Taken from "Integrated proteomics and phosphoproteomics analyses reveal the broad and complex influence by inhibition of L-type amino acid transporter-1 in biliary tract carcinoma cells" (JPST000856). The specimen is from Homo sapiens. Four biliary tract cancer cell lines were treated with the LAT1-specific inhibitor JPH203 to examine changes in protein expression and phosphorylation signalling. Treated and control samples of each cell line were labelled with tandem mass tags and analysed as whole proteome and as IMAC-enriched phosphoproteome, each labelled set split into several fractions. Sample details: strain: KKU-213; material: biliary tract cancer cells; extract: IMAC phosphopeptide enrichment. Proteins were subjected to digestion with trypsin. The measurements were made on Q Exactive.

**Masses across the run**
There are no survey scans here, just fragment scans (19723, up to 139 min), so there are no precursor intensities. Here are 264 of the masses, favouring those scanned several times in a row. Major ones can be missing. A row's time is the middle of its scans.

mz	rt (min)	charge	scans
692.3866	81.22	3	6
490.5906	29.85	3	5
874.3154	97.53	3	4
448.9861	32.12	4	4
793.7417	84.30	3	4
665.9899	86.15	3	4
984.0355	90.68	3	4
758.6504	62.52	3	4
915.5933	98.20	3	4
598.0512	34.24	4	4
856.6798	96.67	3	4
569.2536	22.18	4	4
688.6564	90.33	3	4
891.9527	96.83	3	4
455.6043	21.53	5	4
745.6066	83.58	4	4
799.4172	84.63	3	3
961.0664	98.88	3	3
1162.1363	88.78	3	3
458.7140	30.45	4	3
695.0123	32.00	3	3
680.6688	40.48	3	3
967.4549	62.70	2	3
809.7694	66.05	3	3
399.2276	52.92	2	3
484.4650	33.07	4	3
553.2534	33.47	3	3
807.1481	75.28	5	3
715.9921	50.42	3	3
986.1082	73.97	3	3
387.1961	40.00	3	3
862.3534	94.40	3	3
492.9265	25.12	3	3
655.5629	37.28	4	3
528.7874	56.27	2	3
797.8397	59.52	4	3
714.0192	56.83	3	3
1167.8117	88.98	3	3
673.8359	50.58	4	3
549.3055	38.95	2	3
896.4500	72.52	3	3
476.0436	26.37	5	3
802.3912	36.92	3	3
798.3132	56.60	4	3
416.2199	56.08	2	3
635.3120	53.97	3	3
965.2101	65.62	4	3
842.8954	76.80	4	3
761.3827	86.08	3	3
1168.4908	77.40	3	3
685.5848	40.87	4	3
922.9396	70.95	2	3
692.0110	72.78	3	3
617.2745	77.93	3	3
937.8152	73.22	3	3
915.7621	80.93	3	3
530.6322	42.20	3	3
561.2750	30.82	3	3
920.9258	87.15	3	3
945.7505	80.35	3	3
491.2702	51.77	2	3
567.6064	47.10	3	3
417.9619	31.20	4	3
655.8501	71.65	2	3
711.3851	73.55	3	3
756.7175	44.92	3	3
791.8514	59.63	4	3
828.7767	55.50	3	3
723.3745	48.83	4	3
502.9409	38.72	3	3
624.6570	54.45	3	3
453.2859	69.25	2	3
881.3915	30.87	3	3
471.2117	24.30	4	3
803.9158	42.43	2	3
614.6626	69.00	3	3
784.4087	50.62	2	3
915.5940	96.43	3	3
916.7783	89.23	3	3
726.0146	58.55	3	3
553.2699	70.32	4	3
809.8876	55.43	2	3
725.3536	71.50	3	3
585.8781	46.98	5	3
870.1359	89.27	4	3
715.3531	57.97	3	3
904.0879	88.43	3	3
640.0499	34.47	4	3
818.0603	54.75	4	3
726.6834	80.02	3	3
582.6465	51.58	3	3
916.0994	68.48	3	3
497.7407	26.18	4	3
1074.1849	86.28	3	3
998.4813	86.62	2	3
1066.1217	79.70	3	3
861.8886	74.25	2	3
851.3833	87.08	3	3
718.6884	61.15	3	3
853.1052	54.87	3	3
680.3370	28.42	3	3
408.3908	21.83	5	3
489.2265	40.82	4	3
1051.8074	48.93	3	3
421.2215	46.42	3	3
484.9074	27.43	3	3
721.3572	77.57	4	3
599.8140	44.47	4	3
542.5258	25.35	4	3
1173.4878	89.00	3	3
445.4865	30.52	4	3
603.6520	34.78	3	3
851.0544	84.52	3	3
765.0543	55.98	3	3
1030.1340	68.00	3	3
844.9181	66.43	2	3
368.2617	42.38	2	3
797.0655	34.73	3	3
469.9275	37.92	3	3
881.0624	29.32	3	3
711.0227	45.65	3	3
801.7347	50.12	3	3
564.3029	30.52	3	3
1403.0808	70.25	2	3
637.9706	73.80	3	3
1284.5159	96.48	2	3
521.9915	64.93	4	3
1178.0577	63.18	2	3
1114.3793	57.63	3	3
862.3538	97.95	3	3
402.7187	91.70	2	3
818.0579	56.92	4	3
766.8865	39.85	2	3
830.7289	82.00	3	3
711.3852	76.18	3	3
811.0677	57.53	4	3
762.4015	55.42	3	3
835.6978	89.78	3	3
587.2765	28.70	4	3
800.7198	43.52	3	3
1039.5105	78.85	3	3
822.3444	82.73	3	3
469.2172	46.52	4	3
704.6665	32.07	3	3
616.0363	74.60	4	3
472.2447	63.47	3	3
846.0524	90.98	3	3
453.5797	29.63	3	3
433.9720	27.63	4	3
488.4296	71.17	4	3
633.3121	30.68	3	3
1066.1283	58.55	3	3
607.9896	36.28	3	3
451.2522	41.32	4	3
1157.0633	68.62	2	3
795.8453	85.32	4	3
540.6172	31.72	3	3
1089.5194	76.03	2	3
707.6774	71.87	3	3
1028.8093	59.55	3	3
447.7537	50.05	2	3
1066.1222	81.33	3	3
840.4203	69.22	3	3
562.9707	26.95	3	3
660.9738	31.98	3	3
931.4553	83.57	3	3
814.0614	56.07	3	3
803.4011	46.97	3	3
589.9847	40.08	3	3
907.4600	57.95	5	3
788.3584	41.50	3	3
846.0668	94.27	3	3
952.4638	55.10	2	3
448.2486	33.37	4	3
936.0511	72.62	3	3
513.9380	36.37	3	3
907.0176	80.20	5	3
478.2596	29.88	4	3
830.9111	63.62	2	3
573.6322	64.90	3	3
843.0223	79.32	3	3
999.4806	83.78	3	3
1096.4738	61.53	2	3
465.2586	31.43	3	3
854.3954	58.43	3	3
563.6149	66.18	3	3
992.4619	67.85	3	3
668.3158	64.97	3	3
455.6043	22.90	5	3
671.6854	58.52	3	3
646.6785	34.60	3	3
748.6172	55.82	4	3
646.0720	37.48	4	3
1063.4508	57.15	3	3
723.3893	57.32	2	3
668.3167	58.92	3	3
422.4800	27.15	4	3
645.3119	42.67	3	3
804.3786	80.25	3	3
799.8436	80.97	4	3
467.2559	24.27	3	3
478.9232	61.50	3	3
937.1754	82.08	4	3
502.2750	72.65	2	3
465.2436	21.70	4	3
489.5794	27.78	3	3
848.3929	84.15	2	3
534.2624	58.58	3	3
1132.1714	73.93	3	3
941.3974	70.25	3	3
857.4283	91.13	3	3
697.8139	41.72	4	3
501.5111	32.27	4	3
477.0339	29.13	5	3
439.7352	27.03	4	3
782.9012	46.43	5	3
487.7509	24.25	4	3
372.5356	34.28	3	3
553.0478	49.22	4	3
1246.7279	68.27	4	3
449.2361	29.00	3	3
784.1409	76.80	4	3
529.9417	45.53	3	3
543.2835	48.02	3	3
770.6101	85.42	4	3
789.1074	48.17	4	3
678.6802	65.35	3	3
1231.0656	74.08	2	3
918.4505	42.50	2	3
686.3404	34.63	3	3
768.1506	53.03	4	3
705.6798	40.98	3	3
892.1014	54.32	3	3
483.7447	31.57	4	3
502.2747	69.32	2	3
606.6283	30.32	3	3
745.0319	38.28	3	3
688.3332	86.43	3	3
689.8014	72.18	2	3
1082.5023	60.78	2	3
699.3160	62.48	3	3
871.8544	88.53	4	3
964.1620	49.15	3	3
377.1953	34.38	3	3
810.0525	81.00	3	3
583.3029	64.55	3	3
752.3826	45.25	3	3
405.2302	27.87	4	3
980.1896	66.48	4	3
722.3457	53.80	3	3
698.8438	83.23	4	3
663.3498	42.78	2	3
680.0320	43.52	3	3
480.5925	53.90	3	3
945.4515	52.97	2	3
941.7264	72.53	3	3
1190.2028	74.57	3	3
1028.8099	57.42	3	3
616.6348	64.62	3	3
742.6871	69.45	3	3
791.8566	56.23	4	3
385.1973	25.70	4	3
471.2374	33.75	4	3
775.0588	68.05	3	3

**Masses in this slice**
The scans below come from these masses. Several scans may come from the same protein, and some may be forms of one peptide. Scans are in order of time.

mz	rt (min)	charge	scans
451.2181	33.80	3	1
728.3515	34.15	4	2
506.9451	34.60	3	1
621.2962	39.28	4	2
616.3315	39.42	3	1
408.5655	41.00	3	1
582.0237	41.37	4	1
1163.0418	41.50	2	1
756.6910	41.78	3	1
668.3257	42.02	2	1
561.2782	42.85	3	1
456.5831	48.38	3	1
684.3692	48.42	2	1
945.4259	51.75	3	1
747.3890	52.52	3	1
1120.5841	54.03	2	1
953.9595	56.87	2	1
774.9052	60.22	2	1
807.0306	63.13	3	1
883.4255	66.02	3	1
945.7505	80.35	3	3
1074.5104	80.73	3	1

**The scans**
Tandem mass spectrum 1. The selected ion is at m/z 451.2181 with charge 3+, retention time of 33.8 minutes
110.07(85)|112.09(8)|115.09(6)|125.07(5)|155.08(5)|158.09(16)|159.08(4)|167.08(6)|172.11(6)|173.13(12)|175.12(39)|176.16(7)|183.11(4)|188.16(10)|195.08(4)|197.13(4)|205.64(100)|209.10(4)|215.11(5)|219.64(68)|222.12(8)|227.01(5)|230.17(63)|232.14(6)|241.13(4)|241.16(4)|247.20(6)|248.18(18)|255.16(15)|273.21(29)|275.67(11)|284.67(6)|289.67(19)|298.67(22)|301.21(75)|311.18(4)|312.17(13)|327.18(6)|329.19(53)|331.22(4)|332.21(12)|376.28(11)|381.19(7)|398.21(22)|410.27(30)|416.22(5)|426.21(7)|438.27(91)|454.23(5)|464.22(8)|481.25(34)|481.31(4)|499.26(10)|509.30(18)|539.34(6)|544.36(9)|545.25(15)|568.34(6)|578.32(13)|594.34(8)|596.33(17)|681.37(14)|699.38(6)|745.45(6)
Top candidate: [TMT6plex]-AHASLM[Oxidation]S[Phospho]PGR
Match confidence: 98%
Alternatives: none
Peaks accounted for: y1+ 175.12 | y2+ 232.14 | y3+ 329.19 | b1+ 301.21 | b2+ 438.27 | b2++ 219.64 | b3+ 509.30 | b3++ 255.16 | b4+ 596.33 | b4++ 298.67 | y1-NH3+ 158.09 | y2-NH3+ 215.11 | y3-H2O+ 311.18 | y3-NH3+ 312.17 | y4-H3PO4+ 398.21 | y5-H3PO4+ 545.25 | b4-H2O+ 578.32 | b4-H2O++ 289.67 | a1+ 273.21 | a2+ 410.27 | a3+ 481.31 | a4+ 568.34 | internal PG 155.08 | internal AS 159.08 | internal HA 209.10 | immonium H 110.07 | immonium R-NH3 112.09 | intact tag 230.17

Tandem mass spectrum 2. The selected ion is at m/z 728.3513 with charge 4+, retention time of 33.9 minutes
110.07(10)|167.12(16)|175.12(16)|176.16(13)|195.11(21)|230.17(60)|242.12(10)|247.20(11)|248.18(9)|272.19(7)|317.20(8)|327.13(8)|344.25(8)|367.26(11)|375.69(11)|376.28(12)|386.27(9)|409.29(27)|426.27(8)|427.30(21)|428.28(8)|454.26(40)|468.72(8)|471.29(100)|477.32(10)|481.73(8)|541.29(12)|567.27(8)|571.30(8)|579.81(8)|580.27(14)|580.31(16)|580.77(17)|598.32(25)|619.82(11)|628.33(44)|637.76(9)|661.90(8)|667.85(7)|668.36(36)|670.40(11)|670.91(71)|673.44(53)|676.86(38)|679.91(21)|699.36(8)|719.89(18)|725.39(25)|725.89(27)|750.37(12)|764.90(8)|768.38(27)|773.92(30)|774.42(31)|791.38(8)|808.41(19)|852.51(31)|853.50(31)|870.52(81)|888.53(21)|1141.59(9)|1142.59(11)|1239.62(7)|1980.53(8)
Top candidate: [TMT6plex]-SHSGTS[Phospho]PDNTAPPPPPPRPQPSHSR
Match confidence: 95%
Alternatives: none
Peaks accounted for: y1+ 175.12 | y7+ 808.41 | y10++ 579.81 | y11++ 628.33 | y12++ 676.86 | y13++ 725.39 | y14++ 773.92 | b1+ 317.20 | b2+ 454.26 | b3+ 541.29 | b4+ 598.32 | b5+ 699.36 | y7-NH3+ 791.38 | y10-NH3+ 1141.59 | y10-NH3++ 571.30 | y11-NH3++ 619.82 | y12-H2O++ 667.85 | y12-NH3++ 668.36 | y14-H2O++ 764.90 | b4-H2O+ 580.31 | b6-H3PO4+ 768.38 | a2+ 426.27 | internal PDN 327.13 | immonium H 110.07 | intact tag 230.17 | y13++ M+1 725.89 | y14++ M+1 774.42 | y10-NH3+ M+1 1142.59

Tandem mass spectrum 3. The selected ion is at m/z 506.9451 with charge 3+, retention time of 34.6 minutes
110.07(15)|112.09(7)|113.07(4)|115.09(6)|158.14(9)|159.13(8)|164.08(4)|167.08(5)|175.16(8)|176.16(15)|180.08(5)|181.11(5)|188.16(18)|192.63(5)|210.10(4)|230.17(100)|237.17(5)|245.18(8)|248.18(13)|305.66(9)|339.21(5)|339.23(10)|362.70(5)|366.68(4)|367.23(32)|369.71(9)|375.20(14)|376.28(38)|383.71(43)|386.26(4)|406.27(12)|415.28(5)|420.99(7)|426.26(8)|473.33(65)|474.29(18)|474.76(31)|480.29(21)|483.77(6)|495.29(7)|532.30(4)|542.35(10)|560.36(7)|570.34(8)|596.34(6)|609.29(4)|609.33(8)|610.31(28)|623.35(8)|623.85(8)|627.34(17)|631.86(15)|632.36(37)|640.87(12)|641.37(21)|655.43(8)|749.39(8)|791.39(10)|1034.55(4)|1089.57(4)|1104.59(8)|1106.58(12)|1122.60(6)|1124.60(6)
Top candidate: [TMT6plex]-HQDRLS[Phospho]PK[TMT6plex]
Match confidence: 99%
Alternatives: none
Peaks accounted for: y1+ 376.28 | y2+ 473.33 | y2++ 237.17 | b1+ 367.23 | b2+ 495.29 | b3+ 610.31 | b3++ 305.66 | b4++ 383.71 | y3-H3PO4+ 542.35 | y4-H3PO4+ 655.43 | y5-H3PO4++ 406.27 | b4-NH3+ 749.39 | b4-NH3++ 375.20 | b6-H3PO4++ 474.76 | a1+ 339.23 | p-H3PO4+++ 474.29 | immonium H 110.07 | immonium R-NH3 112.09 | intact tag 230.17

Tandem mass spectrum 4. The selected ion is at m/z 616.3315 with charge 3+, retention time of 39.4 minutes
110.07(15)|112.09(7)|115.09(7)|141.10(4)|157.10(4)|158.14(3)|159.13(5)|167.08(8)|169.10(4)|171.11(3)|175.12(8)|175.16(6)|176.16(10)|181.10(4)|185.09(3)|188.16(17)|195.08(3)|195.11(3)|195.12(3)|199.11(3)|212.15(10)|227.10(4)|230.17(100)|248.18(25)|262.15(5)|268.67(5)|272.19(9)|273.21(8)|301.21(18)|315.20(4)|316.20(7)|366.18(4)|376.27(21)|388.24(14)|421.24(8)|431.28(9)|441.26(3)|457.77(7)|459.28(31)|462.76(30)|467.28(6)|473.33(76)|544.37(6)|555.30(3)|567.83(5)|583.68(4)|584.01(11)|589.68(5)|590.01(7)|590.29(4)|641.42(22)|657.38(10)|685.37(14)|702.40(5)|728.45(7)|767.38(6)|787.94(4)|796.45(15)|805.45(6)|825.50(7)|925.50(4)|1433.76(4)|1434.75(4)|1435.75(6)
Top candidate: [TMT6plex]-ASAPERT[Phospho]PSPAPK[TMT6plex]
Match confidence: 99%
Alternatives: none
Peaks accounted for: y1+ 376.27 | y2+ 473.33 | y3+ 544.37 | y4+ 641.42 | y5+ 728.45 | y6+ 825.50 | b1+ 301.21 | b2+ 388.24 | b3+ 459.28 | b5+ 685.37 | b6++ 421.24 | b3-H2O+ 441.26 | b7-H3PO4++ 462.76 | a1+ 273.21 | a3+ 431.28 | a5+ 657.38 | p-H3PO4+++ 583.68 | internal AP-CO 141.10 | internal PS-CO 157.10 | internal PS-H2O 167.08 | internal AP 169.10 | internal PS 185.09 | internal PE-CO 199.11 | internal PE 227.10 | immonium R-NH3 112.09 | intact tag 230.17

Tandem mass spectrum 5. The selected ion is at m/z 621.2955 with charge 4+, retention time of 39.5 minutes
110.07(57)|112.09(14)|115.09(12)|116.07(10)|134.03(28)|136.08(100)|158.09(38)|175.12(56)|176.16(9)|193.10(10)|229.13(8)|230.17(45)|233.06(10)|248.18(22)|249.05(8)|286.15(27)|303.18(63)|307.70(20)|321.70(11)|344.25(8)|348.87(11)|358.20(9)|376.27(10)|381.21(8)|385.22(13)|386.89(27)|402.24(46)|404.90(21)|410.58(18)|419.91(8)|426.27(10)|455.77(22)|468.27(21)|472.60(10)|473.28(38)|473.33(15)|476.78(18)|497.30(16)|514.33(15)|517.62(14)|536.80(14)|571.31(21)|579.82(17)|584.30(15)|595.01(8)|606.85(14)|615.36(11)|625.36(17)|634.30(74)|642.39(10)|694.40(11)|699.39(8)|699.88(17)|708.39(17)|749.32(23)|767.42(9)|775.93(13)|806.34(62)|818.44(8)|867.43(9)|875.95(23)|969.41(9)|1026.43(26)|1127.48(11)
Top candidate: [TMT6plex]-RGAQPGRHS[Phospho]VTGYGDC[Carbamidomethyl]AVGAR picked at isotope +1
Match confidence: 90%
Alternatives: none
Peaks accounted for: y1+ 175.12 | y3+ 303.18 | y4+ 402.24 | y5+ 473.28 | b3+ 514.33 | b4+ 642.39 | b4++ 321.70 | b7++ 476.78 | y1-NH3+ 158.09 | y2-NH3+ 229.13 | y3-NH3+ 286.15 | y4-NH3+ 385.22 | b2-NH3+ 426.27 | b3-NH3+ 497.30 | b4-NH3+ 625.36 | b7-NH3++ 468.27 | b8-NH3++ 536.80 | b9-H3PO4++ 579.82 | b12-H3PO4++ 708.39 | b14-H3PO4++ 818.44 | b15-H3PO4++ 875.95 | immonium H 110.07 | immonium R-NH3 112.09 | immonium Y 136.08 | intact tag 230.17

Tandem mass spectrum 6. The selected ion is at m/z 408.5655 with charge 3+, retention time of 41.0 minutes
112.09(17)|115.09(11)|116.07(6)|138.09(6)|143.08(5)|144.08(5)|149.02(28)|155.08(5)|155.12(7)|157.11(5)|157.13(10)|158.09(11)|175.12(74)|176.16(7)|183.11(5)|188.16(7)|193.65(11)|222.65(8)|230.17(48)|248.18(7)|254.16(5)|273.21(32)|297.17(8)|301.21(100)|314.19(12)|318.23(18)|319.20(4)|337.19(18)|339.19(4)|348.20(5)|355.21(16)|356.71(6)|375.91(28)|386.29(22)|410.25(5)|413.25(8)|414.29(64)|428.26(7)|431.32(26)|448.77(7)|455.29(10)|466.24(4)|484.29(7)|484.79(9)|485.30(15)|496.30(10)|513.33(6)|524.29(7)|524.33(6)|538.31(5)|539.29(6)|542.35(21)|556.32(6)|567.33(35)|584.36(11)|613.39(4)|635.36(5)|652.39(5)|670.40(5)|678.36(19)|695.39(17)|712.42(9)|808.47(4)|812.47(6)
Top candidate: [TMT6plex]-AIQAS[Phospho]IRR
Match confidence: 99%
Alternatives: none
Peaks accounted for: y1+ 175.12 | y3++ 222.65 | b1+ 301.21 | b2+ 414.29 | b3+ 542.35 | b4+ 613.39 | y1-H2O+ 157.11 | y1-NH3+ 158.09 | y2-NH3+ 314.19 | y4-H3PO4+ 513.33 | y5-H3PO4+ 584.36 | y6-H3PO4+ 712.42 | y6-H3PO4++ 356.71 | y7-H3PO4++ 413.25 | a1+ 273.21 | a2+ 386.29 | p-H3PO4+++ 375.91 | immonium R-NH3 112.09 | intact tag 230.17

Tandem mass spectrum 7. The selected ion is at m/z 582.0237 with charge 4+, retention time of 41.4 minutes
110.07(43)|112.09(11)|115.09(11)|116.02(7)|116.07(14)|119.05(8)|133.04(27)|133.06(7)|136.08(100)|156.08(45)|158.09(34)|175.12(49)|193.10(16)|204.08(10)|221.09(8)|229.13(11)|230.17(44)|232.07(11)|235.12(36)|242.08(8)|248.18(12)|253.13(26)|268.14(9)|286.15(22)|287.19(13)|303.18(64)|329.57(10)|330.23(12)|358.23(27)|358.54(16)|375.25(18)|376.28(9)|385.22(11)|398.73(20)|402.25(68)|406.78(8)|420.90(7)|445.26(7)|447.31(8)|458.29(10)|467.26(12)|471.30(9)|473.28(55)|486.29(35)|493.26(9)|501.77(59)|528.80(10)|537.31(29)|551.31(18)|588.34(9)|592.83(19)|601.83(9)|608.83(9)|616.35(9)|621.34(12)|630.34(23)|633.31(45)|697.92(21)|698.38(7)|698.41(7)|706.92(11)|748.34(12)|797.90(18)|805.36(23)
Top candidate: [TMT6plex]-GAQPGRHS[Phospho]VTGYGDC[Carbamidomethyl]AVGAR
Match confidence: 98%
Alternatives: none
Peaks accounted for: y1+ 175.12 | y3+ 303.18 | y4+ 402.25 | y5+ 473.28 | y6+ 633.31 | y7+ 748.34 | y8+ 805.36 | b1+ 287.19 | b2+ 358.23 | b3+ 486.29 | b6++ 398.73 | b7++ 467.26 | y1-NH3+ 158.09 | y2-NH3+ 229.13 | y3-NH3+ 286.15 | y4-NH3+ 385.22 | b8-H3PO4++ 501.77 | b9-H3PO4++ 551.31 | b10-H3PO4++ 601.83 | b11-H3PO4++ 630.34 | b14-H3PO4++ 797.90 | a2+ 330.23 | a3+ 458.29 | internal GY-CO 193.10 | internal C[Carbamidomethyl]A-CO 204.08 | internal GY 221.09 | internal C[Carbamidomethyl]A 232.07 | immonium H 110.07 | immonium R-NH3 112.09 | immonium C(cam) 133.04 | immonium Y 136.08 | intact tag 230.17

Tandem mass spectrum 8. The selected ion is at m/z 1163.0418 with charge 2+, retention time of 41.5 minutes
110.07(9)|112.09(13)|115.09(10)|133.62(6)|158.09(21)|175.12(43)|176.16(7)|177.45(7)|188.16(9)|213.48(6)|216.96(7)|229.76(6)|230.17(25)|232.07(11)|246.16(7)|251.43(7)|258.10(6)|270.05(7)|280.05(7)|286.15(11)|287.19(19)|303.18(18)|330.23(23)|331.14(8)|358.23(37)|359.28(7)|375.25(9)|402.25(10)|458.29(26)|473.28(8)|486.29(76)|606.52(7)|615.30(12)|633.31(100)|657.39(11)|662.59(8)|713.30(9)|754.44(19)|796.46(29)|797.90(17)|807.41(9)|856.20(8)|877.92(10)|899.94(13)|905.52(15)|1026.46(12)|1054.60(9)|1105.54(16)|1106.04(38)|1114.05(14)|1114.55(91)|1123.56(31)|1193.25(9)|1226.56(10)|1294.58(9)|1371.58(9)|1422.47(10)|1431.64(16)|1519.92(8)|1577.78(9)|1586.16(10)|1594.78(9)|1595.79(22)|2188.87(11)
Same neutral mass as scan 7, at another charge and at about the same time. A modification may sit on another residue here, which would move the fragments between the two sites. Recurring here: that scan's b1+, b2+, b3+, y1+, y3+, y4+, y5+ and y6+.
Top candidate: [TMT6plex]-GAQPGRHSVT[Phospho]GYGDC[Carbamidomethyl]AVGAR
Match confidence: 55%
Alternatives: [TMT6plex]-GAQPGRHS[Phospho]VTGYGDC[Carbamidomethyl]AVGAR (confidence 45%)
The site of the modification is ambiguous.
Peaks accounted for (first sequence): y1+ 175.12 | y2+ 246.16 | y3+ 303.18 | y4+ 402.25 | y5+ 473.28 | y6+ 633.31 | b1+ 287.19 | b2+ 358.23 | b3+ 486.29 | b6+ 796.46 | y1-NH3+ 158.09 | y3-NH3+ 286.15 | y13-H3PO4+ 1294.58 | y14-H3PO4+ 1431.64 | b14-H3PO4+ 1594.78 | b14-H3PO4++ 797.90 | b15-H3PO4++ 877.92 | a2+ 330.23 | a3+ 458.29 | p-H3PO4++ 1114.05 | internal C[Carbamidomethyl]A 232.07 | internal C[Carbamidomethyl]AV 331.14 | immonium H 110.07 | immonium R-NH3 112.09 | intact tag 230.17

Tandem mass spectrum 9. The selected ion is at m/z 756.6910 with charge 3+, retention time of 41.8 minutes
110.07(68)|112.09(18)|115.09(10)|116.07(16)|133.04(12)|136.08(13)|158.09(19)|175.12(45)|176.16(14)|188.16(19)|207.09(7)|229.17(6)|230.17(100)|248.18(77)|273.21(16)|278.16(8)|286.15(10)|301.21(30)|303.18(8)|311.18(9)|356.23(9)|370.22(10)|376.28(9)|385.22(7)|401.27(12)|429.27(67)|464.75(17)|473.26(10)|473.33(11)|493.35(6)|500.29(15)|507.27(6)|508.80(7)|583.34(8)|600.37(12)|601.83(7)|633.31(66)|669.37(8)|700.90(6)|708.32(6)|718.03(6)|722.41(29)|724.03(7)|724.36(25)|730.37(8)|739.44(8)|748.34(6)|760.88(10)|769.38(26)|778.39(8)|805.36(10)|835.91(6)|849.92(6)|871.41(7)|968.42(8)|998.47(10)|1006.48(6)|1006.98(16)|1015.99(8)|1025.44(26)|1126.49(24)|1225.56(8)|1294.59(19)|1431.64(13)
Relative to scan 7, the neutral mass is about 57.01 Da lighter. Shared peaks include that scan's y1+, y3+, y6+, y7+ and y8+. Moved by the same mass, divided by the ion's charge: scan 7's b2+ to 301.21 (b1+ here), b3+ to 429.27 (b2+ here), b6++ to 370.22 (b5++ here).
Top candidate: [TMT6plex]-AQPGRHS[Phospho]VTGYGDC[Carbamidomethyl]AVGAR
Match confidence: 99%
Alternatives: none
Peaks accounted for: y1+ 175.12 | y3+ 303.18 | y6+ 633.31 | y7+ 748.34 | y8+ 805.36 | y9+ 968.42 | y10+ 1025.44 | y11+ 1126.49 | y12+ 1225.56 | b1+ 301.21 | b2+ 429.27 | b4+ 583.34 | b5+ 739.44 | b5++ 370.22 | y1-NH3+ 158.09 | y3-NH3+ 286.15 | y4-NH3+ 385.22 | y13-H3PO4+ 1294.59 | y14-H3PO4+ 1431.64 | y17-H3PO4++ 871.41 | b5-NH3+ 722.41 | b7-H3PO4++ 473.26 | b10-H3PO4++ 601.83 | b13-H3PO4++ 769.38 | a1+ 273.21 | a2+ 401.27 | p-H3PO4+++ 724.03 | internal PGR 311.18 | immonium H 110.07 | immonium R-NH3 112.09 | immonium C(cam) 133.04 | immonium Y 136.08 | intact tag 230.17

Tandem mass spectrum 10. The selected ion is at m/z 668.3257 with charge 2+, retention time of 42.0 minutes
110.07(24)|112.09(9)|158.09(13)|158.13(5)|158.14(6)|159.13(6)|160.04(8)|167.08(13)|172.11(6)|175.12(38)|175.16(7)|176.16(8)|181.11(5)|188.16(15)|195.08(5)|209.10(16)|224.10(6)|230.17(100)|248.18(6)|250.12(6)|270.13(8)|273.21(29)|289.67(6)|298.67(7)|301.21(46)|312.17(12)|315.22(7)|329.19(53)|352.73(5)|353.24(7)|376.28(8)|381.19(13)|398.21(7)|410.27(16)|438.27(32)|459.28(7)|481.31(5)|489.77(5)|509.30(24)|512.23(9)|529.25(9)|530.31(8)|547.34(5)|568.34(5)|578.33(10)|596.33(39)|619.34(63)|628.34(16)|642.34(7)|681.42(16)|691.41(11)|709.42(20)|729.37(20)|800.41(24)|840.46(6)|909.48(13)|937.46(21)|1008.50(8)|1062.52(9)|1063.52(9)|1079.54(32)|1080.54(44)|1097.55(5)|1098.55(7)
Compared with scan 1, this peptide measures about 16.00 Da lighter. The peaks in common include scan 1's b1+, b2+, b3+, b4+, y1+ and y3+.
Top candidate: [TMT6plex]-AHASLMS[Phospho]PGR
Match confidence: 99%
Alternatives: none
Peaks accounted for: y1+ 175.12 | y3+ 329.19 | b1+ 301.21 | b2+ 438.27 | b3+ 509.30 | b4+ 596.33 | b5+ 709.42 | b6+ 840.46 | y1-NH3+ 158.09 | y3-NH3+ 312.17 | y4-H3PO4+ 398.21 | y5-H3PO4+ 529.25 | y6-H3PO4+ 642.34 | y7-H3PO4+ 729.37 | y8-H3PO4+ 800.41 | y9-H3PO4+ 937.46 | b4-H2O+ 578.33 | b5-H2O+ 691.41 | b7-H3PO4+ 909.48 | a1+ 273.21 | a2+ 410.27 | a3+ 481.31 | a4+ 568.34 | a5+ 681.42 | p-H3PO4++ 619.34 | internal HA-CO 181.11 | internal HA 209.10 | immonium H 110.07 | immonium R-NH3 112.09 | intact tag 230.17

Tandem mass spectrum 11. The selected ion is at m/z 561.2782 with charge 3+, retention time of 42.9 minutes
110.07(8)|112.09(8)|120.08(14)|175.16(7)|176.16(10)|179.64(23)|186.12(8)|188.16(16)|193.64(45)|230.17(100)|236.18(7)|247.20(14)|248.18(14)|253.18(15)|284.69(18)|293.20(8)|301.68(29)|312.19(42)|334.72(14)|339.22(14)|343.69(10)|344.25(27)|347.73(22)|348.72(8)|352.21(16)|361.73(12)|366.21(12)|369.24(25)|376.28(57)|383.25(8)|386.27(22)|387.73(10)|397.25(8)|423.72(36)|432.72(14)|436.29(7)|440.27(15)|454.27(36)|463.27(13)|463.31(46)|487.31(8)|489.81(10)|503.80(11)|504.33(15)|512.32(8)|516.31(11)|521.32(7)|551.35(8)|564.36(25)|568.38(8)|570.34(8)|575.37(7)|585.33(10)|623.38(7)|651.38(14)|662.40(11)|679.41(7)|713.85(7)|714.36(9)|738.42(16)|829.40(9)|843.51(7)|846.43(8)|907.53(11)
Top candidate: [TMT6plex]-RFS[Phospho]EDSSTSK[TMT6plex]
Match confidence: 99%
Alternatives: none
Peaks accounted for: y1+ 376.28 | y2+ 463.31 | y3+ 564.36 | y4+ 651.38 | y5+ 738.42 | b1+ 386.27 | b1++ 193.64 | b2-NH3+ 516.31 | b3-H3PO4++ 301.68 | b4-H3PO4++ 366.21 | b5-H3PO4+ 846.43 | b5-H3PO4++ 423.72 | immonium R-NH3 112.09 | immonium F 120.08 | intact tag 230.17

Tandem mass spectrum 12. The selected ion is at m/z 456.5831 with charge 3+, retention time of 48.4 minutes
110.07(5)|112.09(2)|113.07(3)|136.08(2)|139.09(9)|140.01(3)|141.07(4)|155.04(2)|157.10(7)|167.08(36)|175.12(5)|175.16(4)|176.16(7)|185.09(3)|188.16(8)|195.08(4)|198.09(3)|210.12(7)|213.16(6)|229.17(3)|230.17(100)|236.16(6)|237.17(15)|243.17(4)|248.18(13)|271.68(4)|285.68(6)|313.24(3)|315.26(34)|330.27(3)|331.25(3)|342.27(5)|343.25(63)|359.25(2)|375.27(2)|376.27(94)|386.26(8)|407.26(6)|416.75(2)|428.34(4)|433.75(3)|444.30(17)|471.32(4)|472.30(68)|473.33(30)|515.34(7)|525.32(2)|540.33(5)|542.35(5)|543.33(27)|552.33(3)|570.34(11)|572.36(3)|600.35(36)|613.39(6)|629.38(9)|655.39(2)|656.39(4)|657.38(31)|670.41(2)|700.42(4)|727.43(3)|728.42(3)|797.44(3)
Top candidate: [TMT6plex]-LEAGGAS[Phospho]PK[TMT6plex]
Match confidence: 99%
Alternatives: none
Peaks accounted for: y1+ 376.27 | y2+ 473.33 | y2++ 237.17 | b1+ 343.25 | b2+ 472.30 | b3+ 543.33 | b4+ 600.35 | b5+ 657.38 | b6+ 728.42 | y1-NH3+ 359.25 | y3-H3PO4+ 542.35 | y3-H3PO4++ 271.68 | y4-H3PO4+ 613.39 | y5-H3PO4+ 670.41 | y6-H3PO4+ 727.43 | b3-H2O+ 525.32 | b7-H3PO4+ 797.44 | a1+ 315.26 | a2+ 444.30 | a3+ 515.34 | a4+ 572.36 | a5+ 629.38 | a6+ 700.42 | intact tag 230.17

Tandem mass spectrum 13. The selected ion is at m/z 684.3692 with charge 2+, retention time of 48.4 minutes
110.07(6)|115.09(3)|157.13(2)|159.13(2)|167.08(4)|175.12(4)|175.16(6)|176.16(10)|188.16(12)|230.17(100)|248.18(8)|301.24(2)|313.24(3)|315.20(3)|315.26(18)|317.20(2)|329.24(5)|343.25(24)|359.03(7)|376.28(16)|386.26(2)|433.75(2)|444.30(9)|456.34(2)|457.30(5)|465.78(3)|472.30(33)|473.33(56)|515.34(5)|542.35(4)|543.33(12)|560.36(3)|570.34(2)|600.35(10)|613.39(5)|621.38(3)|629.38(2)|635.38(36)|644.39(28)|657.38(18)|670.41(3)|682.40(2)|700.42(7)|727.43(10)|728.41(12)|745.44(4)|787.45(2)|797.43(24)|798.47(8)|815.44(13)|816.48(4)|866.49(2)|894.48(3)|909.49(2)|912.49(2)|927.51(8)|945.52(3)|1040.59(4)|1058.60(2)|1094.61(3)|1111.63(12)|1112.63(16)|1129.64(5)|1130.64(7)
The same neutral mass as scan 12, in a different charge state and at about the same time. The peaks in common include that scan's b1+, b2+, b3+, b4+, b5+, b6+, y1+ and y2+.
Top candidate: [TMT6plex]-LEAGGAS[Phospho]PK[TMT6plex]
Match confidence: 99%
Alternatives: none
Peaks accounted for: y1+ 376.28 | y2+ 473.33 | b1+ 343.25 | b2+ 472.30 | b3+ 543.33 | b4+ 600.35 | b5+ 657.38 | b6+ 728.41 | y3-H3PO4+ 542.35 | y4-H3PO4+ 613.39 | y5-H3PO4+ 670.41 | y6-H3PO4+ 727.43 | y7-H3PO4+ 798.47 | y8-H3PO4+ 927.51 | b7-H3PO4+ 797.43 | b8-H3PO4+ 894.48 | a1+ 315.26 | a2+ 444.30 | a3+ 515.34 | a5+ 629.38 | a6+ 700.42 | p-H3PO4++ 635.38 | intact tag 230.17

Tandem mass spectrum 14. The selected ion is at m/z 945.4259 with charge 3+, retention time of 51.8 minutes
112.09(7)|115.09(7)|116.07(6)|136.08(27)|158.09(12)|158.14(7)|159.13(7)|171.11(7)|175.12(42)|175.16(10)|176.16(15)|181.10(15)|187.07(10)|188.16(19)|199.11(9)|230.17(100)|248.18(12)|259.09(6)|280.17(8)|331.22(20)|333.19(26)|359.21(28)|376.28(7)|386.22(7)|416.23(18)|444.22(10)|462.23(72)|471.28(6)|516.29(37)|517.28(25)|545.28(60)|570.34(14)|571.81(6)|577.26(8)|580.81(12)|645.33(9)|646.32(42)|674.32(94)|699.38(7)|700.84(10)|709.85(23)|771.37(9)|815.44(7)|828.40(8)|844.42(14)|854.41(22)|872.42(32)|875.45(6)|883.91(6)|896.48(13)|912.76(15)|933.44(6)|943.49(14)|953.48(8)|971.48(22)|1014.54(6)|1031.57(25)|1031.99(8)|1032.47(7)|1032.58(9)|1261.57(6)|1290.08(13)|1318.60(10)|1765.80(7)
Top candidate: [TMT6plex]-EGEEPTVYS[Phospho]DEEEPK[TMT6plex]DESAR
Match confidence: 98%
Alternatives: none
Peaks accounted for: y1+ 175.12 | y3+ 333.19 | y4+ 462.23 | y5+ 577.26 | y7+ 1031.57 | y7++ 516.29 | y8++ 580.81 | y9++ 645.33 | y10++ 709.85 | b1+ 359.21 | b2+ 416.23 | b3+ 545.28 | b4+ 674.32 | b5+ 771.37 | b6+ 872.42 | b7+ 971.48 | y1-NH3+ 158.09 | y4-H2O+ 444.22 | y7-NH3+ 1014.54 | y8-H2O++ 571.81 | y10-H2O++ 700.84 | y13-H3PO4+ 1765.80 | y16-H3PO4++ 1031.99 | b6-H2O+ 854.41 | b7-H2O+ 953.48 | b10-H3PO4+ 1318.60 | a1+ 331.22 | a3+ 517.28 | a4+ 646.32 | a6+ 844.42 | a7+ 943.49 | p-H3PO4+++ 912.76 | internal PT-CO 171.11 | internal PT-H2O 181.10 | internal GE 187.07 | internal PT 199.11 | internal EE 259.09 | internal PK[TMT6plex]D 570.34 | internal EPK[TMT6plex]D 699.38 | immonium R-NH3 112.09 | immonium Y 136.08 | intact tag 230.17

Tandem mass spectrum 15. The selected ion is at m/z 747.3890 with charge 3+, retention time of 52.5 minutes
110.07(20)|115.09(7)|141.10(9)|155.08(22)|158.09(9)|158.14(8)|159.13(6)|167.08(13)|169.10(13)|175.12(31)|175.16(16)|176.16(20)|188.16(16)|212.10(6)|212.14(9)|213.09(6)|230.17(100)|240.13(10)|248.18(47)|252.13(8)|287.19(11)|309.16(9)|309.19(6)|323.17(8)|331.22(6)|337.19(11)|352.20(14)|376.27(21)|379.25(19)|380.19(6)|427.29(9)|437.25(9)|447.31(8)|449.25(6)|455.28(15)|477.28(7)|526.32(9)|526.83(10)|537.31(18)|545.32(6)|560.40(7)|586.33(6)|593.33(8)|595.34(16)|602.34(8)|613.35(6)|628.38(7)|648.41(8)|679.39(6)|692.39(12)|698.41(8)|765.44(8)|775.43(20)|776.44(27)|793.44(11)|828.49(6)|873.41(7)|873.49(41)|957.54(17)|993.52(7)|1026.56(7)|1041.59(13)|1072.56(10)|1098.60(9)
Top candidate: [TMT6plex]-TK[TMT6plex]S[Phospho]PTDDEVTPSAVVR
Match confidence: 85%
Alternatives: none
Peaks accounted for: y1+ 175.12 | y6+ 628.38 | y8+ 828.49 | y9+ 957.54 | y10+ 1072.56 | b1+ 331.22 | y1-NH3+ 158.09 | b3-H3PO4++ 379.25 | b7-H3PO4++ 593.33 | intact tag 230.17

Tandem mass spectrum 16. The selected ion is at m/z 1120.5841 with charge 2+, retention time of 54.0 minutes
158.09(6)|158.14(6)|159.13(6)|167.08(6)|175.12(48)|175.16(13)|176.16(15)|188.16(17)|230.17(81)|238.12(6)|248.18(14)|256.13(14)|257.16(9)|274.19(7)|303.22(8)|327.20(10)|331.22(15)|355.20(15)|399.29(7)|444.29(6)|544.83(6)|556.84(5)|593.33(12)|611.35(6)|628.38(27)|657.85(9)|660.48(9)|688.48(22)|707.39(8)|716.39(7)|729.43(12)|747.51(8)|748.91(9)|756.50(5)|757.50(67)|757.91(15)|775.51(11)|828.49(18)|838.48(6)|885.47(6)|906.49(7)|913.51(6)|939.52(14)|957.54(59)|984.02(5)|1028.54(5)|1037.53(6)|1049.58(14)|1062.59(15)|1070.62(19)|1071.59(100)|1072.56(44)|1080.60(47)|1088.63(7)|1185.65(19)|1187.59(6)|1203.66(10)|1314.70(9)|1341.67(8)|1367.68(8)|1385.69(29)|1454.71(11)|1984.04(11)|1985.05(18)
Same neutral mass as scan 15, at another charge, but 2 min later. Recurring here: that scan's b1+, y1+, y6+, y8+, y9+ and y10+.
Top candidate: [TMT6plex]-TK[TMT6plex]S[Phospho]PTDDEVTPSAVVR
Match confidence: 90%
Alternatives: [TMT6plex]-TK[TMT6plex]SPT[Phospho]DDEVTPSAVVR (confidence 10%)
The site of the modification is ambiguous.
Peaks accounted for (first sequence): y1+ 175.12 | y2+ 274.19 | y4+ 444.29 | y6+ 628.38 | y7+ 729.43 | y8+ 828.49 | y9+ 957.54 | y10+ 1072.56 | y11+ 1187.59 | y13+ 1385.69 | b1+ 331.22 | b2+ 688.48 | y1-NH3+ 158.09 | y2-NH3+ 257.16 | y6-NH3+ 611.35 | y9-H2O+ 939.52 | y13-H2O+ 1367.68 | y14-H3PO4+ 1454.71 | y15-H3PO4++ 906.49 | b3-H3PO4+ 757.50 | b6-H3PO4+ 1070.62 | b7-H3PO4+ 1185.65 | b8-H3PO4+ 1314.70 | b8-H3PO4++ 657.85 | b9-H3PO4++ 707.39 | b10-H3PO4++ 757.91 | b13-H3PO4++ 885.47 | a1+ 303.22 | a2+ 660.48 | p-H3PO4++ 1071.59 | internal PSA-H2O 238.12 | internal PSA 256.13 | internal PSAV 355.20 | intact tag 230.17

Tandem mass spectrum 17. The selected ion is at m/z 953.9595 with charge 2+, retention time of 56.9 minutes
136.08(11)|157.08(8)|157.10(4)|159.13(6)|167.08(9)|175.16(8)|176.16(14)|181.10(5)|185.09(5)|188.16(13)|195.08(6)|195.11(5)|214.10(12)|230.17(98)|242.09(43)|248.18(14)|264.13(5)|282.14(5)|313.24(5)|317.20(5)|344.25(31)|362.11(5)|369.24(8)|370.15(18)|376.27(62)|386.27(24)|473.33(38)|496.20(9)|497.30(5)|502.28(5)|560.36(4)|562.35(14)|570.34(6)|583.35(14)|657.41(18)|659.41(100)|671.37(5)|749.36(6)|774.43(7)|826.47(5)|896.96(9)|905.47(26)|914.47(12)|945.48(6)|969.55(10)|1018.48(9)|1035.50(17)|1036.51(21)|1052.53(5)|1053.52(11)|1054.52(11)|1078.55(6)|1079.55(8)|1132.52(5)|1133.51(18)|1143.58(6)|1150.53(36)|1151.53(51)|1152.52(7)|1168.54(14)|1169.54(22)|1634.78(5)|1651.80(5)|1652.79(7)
Top candidate: [TMT6plex]-RQSSS[Phospho]YDDPWK[TMT6plex]
Match confidence: 45%
Alternatives: [TMT6plex]-RQS[Phospho]SSYDDPWK[TMT6plex] (confidence 40%); [TMT6plex]-RQSS[Phospho]SYDDPWK[TMT6plex] (confidence 15%)
The site of the modification is ambiguous.
Peaks accounted for (first sequence): y1+ 376.27 | y2+ 562.35 | y3+ 659.41 | y4+ 774.43 | y6+ 1052.53 | b1+ 386.27 | b2-NH3+ 497.30 | b3-H2O+ 583.35 | b4-NH3+ 671.37 | b7-H3PO4+ 1035.50 | b8-H3PO4+ 1150.53 | immonium Y 136.08 | intact tag 230.17 | b7-H3PO4+ M+1 1036.51 | b8-H3PO4+ M+1 1151.53

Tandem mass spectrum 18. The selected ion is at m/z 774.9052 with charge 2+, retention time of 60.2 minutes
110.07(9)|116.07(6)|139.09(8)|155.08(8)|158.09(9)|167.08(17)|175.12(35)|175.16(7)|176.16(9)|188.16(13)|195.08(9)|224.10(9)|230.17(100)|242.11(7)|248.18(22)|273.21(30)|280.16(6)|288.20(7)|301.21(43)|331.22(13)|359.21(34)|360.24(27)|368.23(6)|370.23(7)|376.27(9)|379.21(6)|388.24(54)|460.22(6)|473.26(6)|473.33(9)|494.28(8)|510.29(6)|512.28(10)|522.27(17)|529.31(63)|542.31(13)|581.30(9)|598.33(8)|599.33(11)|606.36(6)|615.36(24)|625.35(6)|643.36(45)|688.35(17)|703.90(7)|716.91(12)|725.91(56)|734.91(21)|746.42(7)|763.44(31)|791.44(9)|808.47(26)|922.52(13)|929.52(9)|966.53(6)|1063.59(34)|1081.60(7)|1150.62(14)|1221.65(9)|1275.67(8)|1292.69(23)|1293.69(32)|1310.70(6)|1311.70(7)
Top candidate: [TMT6plex]-ASPGTPLS[Phospho]PGSLR
Match confidence: 99%
Alternatives: none
Peaks accounted for: y1+ 175.12 | y2+ 288.20 | y5+ 529.31 | b1+ 301.21 | b2+ 388.24 | b4+ 542.31 | b5+ 643.36 | y1-NH3+ 158.09 | y5-NH3+ 512.28 | y6-H3PO4+ 598.33 | y8-H3PO4+ 808.47 | y10-H3PO4+ 966.53 | y11-H3PO4+ 1063.59 | y12-H3PO4+ 1150.62 | b2-H2O+ 370.23 | b5-H2O+ 625.35 | b8-H3PO4+ 922.52 | a1+ 273.21 | a2+ 360.24 | a5+ 615.36 | p-H3PO4++ 725.91 | internal PG 155.08 | internal SPG-H2O 224.10 | internal SPG 242.11 | intact tag 230.17

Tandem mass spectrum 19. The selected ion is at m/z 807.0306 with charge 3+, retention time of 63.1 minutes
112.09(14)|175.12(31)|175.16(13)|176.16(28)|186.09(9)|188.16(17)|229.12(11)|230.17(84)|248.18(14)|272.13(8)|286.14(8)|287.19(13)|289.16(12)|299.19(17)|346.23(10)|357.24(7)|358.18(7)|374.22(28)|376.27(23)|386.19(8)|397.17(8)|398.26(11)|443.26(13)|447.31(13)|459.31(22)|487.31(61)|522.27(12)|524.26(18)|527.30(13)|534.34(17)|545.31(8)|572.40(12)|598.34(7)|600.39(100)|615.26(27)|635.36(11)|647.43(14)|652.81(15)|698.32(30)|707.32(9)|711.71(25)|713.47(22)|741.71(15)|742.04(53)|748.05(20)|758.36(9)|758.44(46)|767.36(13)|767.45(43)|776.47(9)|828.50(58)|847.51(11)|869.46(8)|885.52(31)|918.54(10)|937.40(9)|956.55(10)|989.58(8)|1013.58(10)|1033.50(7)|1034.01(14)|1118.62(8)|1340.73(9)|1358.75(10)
Top candidate: [TMT6plex]-GSLLLDGAGAGGAGGS[Phospho]RPC[Carbamidomethyl]S[Phospho]NR
Match confidence: 99%
Alternatives: none
Peaks accounted for: y1+ 175.12 | y2+ 289.16 | b1+ 287.19 | b2+ 374.22 | b3+ 487.31 | b4+ 600.39 | b5+ 713.47 | b6+ 828.50 | b7+ 885.52 | b8+ 956.55 | b9+ 1013.58 | y2-NH3+ 272.13 | y3-H3PO4+ 358.18 | y5-H3PO4+ 615.26 | y6-H3PO4++ 386.19 | a2+ 346.23 | a3+ 459.31 | a4+ 572.40 | internal GAG 186.09 | internal LDG 286.14 | immonium R-NH3 112.09 | intact tag 230.17

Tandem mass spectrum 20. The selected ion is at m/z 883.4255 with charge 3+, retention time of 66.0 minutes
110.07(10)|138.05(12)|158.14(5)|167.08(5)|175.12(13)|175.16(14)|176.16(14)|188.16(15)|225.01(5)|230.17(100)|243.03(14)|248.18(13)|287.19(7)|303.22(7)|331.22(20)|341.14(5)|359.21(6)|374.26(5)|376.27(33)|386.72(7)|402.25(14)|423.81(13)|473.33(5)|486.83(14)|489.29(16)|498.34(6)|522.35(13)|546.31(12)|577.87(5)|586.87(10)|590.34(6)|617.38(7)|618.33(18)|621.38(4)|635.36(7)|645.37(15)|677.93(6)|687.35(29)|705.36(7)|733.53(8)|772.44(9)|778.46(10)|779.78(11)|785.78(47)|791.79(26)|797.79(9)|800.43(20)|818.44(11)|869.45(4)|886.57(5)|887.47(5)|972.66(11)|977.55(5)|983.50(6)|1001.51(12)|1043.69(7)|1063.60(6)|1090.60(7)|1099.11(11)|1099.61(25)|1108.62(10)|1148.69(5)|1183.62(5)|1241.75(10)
Top candidate: unidentified

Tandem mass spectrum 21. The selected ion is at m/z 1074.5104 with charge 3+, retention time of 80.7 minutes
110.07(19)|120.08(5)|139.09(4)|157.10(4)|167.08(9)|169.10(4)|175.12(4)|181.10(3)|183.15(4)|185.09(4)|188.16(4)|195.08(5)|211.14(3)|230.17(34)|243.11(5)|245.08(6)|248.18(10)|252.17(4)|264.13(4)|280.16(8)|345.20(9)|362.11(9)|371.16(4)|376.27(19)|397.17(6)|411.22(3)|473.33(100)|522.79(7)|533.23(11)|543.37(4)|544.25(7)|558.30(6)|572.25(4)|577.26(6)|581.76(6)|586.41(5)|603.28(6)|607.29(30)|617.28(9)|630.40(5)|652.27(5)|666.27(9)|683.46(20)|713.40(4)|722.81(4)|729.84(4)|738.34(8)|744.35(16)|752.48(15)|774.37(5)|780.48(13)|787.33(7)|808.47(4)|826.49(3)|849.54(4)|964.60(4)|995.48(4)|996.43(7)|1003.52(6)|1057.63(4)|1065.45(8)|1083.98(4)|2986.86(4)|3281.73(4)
Top candidate: [TMT6plex]-DFDHHDS[Phospho]PALEVFTEQPPS[Phospho]PLPK[TMT6plex]
Match confidence: 95%
Alternatives: none
Peaks accounted for: y1+ 376.27 | y2+ 473.33 | y3+ 586.41 | y4+ 683.46 | y7++ 522.79 | b1+ 345.20 | b3+ 607.29 | b4+ 744.35 | b6+ 996.43 | b9++ 666.27 | b10++ 722.81 | b11++ 787.33 | y5-H3PO4+ 752.48 | y6-H3PO4+ 849.54 | b7-H3PO4+ 1065.45 | b7-H3PO4++ 533.23 | b8-H3PO4++ 581.76 | b9-H3PO4++ 617.28 | b11-H3PO4++ 738.34 | internal PA 169.10 | internal PL-CO 183.15 | internal PL 211.14 | internal PPS[Phospho] 362.11 | internal PALE 411.22 | immonium H 110.07 | immonium F 120.08 | intact tag 230.17

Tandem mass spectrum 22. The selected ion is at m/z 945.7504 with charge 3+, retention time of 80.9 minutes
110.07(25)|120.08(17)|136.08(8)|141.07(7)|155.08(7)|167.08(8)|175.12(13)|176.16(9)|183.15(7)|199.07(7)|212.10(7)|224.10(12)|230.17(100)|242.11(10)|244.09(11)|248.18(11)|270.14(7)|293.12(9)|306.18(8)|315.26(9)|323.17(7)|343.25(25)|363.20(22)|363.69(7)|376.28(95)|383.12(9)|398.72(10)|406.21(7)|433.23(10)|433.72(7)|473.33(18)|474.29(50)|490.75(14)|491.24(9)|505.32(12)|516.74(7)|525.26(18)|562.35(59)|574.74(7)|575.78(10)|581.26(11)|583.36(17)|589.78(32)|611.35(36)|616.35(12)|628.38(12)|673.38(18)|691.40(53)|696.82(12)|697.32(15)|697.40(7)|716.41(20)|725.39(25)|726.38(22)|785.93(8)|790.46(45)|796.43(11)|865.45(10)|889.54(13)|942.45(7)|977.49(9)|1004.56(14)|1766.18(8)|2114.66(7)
Top candidate: [TMT6plex]-LMHNAS[Phospho]DS[Phospho]EVDQDDVVEWK[TMT6plex]
Match confidence: 99%
Alternatives: none
Peaks accounted for: y1+ 376.28 | y2+ 562.35 | y3+ 691.40 | y4+ 790.46 | y5+ 889.54 | y6+ 1004.56 | b1+ 343.25 | b2+ 474.29 | b3+ 611.35 | b3++ 306.18 | b4+ 725.39 | b4++ 363.20 | b5+ 796.43 | b5++ 398.72 | y3-H2O+ 673.38 | b6-H3PO4+ 865.45 | b6-H3PO4++ 433.23 | b7-H3PO4++ 490.75 | a1+ 315.26 | a3+ 583.36 | a4+ 697.40 | internal DQ 244.09 | immonium H 110.07 | intact tag 230.17

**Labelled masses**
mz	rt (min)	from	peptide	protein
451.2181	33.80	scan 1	[TMT6plex]-AHASLM[Oxidation]S[Phospho]PGR	NPAT
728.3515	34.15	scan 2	[TMT6plex]-SHSGTS[Phospho]PDNTAPPPPPPRPQPSHSR	REPS1
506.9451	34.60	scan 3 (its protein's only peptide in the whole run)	[TMT6plex]-HQDRLS[Phospho]PK[TMT6plex]	CCDC50 (rests on one peptide)
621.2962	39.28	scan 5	[TMT6plex]-RGAQPGRHS[Phospho]VTGYGDC[Carbamidomethyl]AVGAR picked at isotope +1	AJUBA
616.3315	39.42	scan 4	[TMT6plex]-ASAPERT[Phospho]PSPAPK[TMT6plex]	NSUN5 (or a close relative)
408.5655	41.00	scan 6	[TMT6plex]-AIQAS[Phospho]IRR	REPS1
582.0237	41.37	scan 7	[TMT6plex]-GAQPGRHS[Phospho]VTGYGDC[Carbamidomethyl]AVGAR	AJUBA
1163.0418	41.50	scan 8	[TMT6plex]-GAQPGRHSVT[Phospho]GYGDC[Carbamidomethyl]AVGAR (site uncertain)	AJUBA
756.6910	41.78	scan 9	[TMT6plex]-AQPGRHS[Phospho]VTGYGDC[Carbamidomethyl]AVGAR	AJUBA
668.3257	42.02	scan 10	[TMT6plex]-AHASLMS[Phospho]PGR	NPAT
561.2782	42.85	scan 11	[TMT6plex]-RFS[Phospho]EDSSTSK[TMT6plex]	NPAT
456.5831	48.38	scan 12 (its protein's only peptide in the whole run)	[TMT6plex]-LEAGGAS[Phospho]PK[TMT6plex]	C6orf47 (rests on one peptide)
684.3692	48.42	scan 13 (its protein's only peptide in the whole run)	[TMT6plex]-LEAGGAS[Phospho]PK[TMT6plex]	C6orf47 (rests on one peptide)
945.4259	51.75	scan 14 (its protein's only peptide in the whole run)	[TMT6plex]-EGEEPTVYS[Phospho]DEEEPK[TMT6plex]DESAR	PGRMC1 (rests on one peptide)
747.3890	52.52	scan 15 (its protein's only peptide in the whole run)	[TMT6plex]-TK[TMT6plex]S[Phospho]PTDDEVTPSAVVR	PLEKHA6 (rests on one peptide)
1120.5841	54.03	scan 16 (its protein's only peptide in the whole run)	[TMT6plex]-TK[TMT6plex]S[Phospho]PTDDEVTPSAVVR (site uncertain)	PLEKHA6 (rests on one peptide)
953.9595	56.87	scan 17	[TMT6plex]-RQSSS[Phospho]YDDPWK[TMT6plex] (site uncertain)	REPS1
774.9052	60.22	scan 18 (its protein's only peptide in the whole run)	[TMT6plex]-ASPGTPLS[Phospho]PGSLR	SLCO4A1 (rests on one peptide)
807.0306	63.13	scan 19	[TMT6plex]-GSLLLDGAGAGGAGGS[Phospho]RPC[Carbamidomethyl]S[Phospho]NR	AJUBA
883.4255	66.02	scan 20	unknown	-
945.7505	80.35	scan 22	[TMT6plex]-LMHNAS[Phospho]DS[Phospho]EVDQDDVVEWK[TMT6plex]	ADNP
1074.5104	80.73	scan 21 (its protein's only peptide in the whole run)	[TMT6plex]-DFDHHDS[Phospho]PALEVFTEQPPS[Phospho]PLPK[TMT6plex]	TMEM131 (rests on one peptide)

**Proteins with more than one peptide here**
- Scans 1, 10 and 11: 2 peptides of Protein NPAT (NPAT, Q14207). These scans cover residues 201-210 and 1294-1303 of its 1427 residues.
- Scans 2, 6 and 17: 3 peptides of RalBP1-associated Eps domain-containing protein 1 (REPS1, Q96D71). These scans cover residues 270-280, 535-559 and 747-754 of its 796 residues.
- Scans 5, 7, 8, 9 and 19: 4 peptides of LIM domain-containing protein ajuba (AJUBA, Q96IF1). These scans cover residues 140-161 and 255-275 of its 538 residues.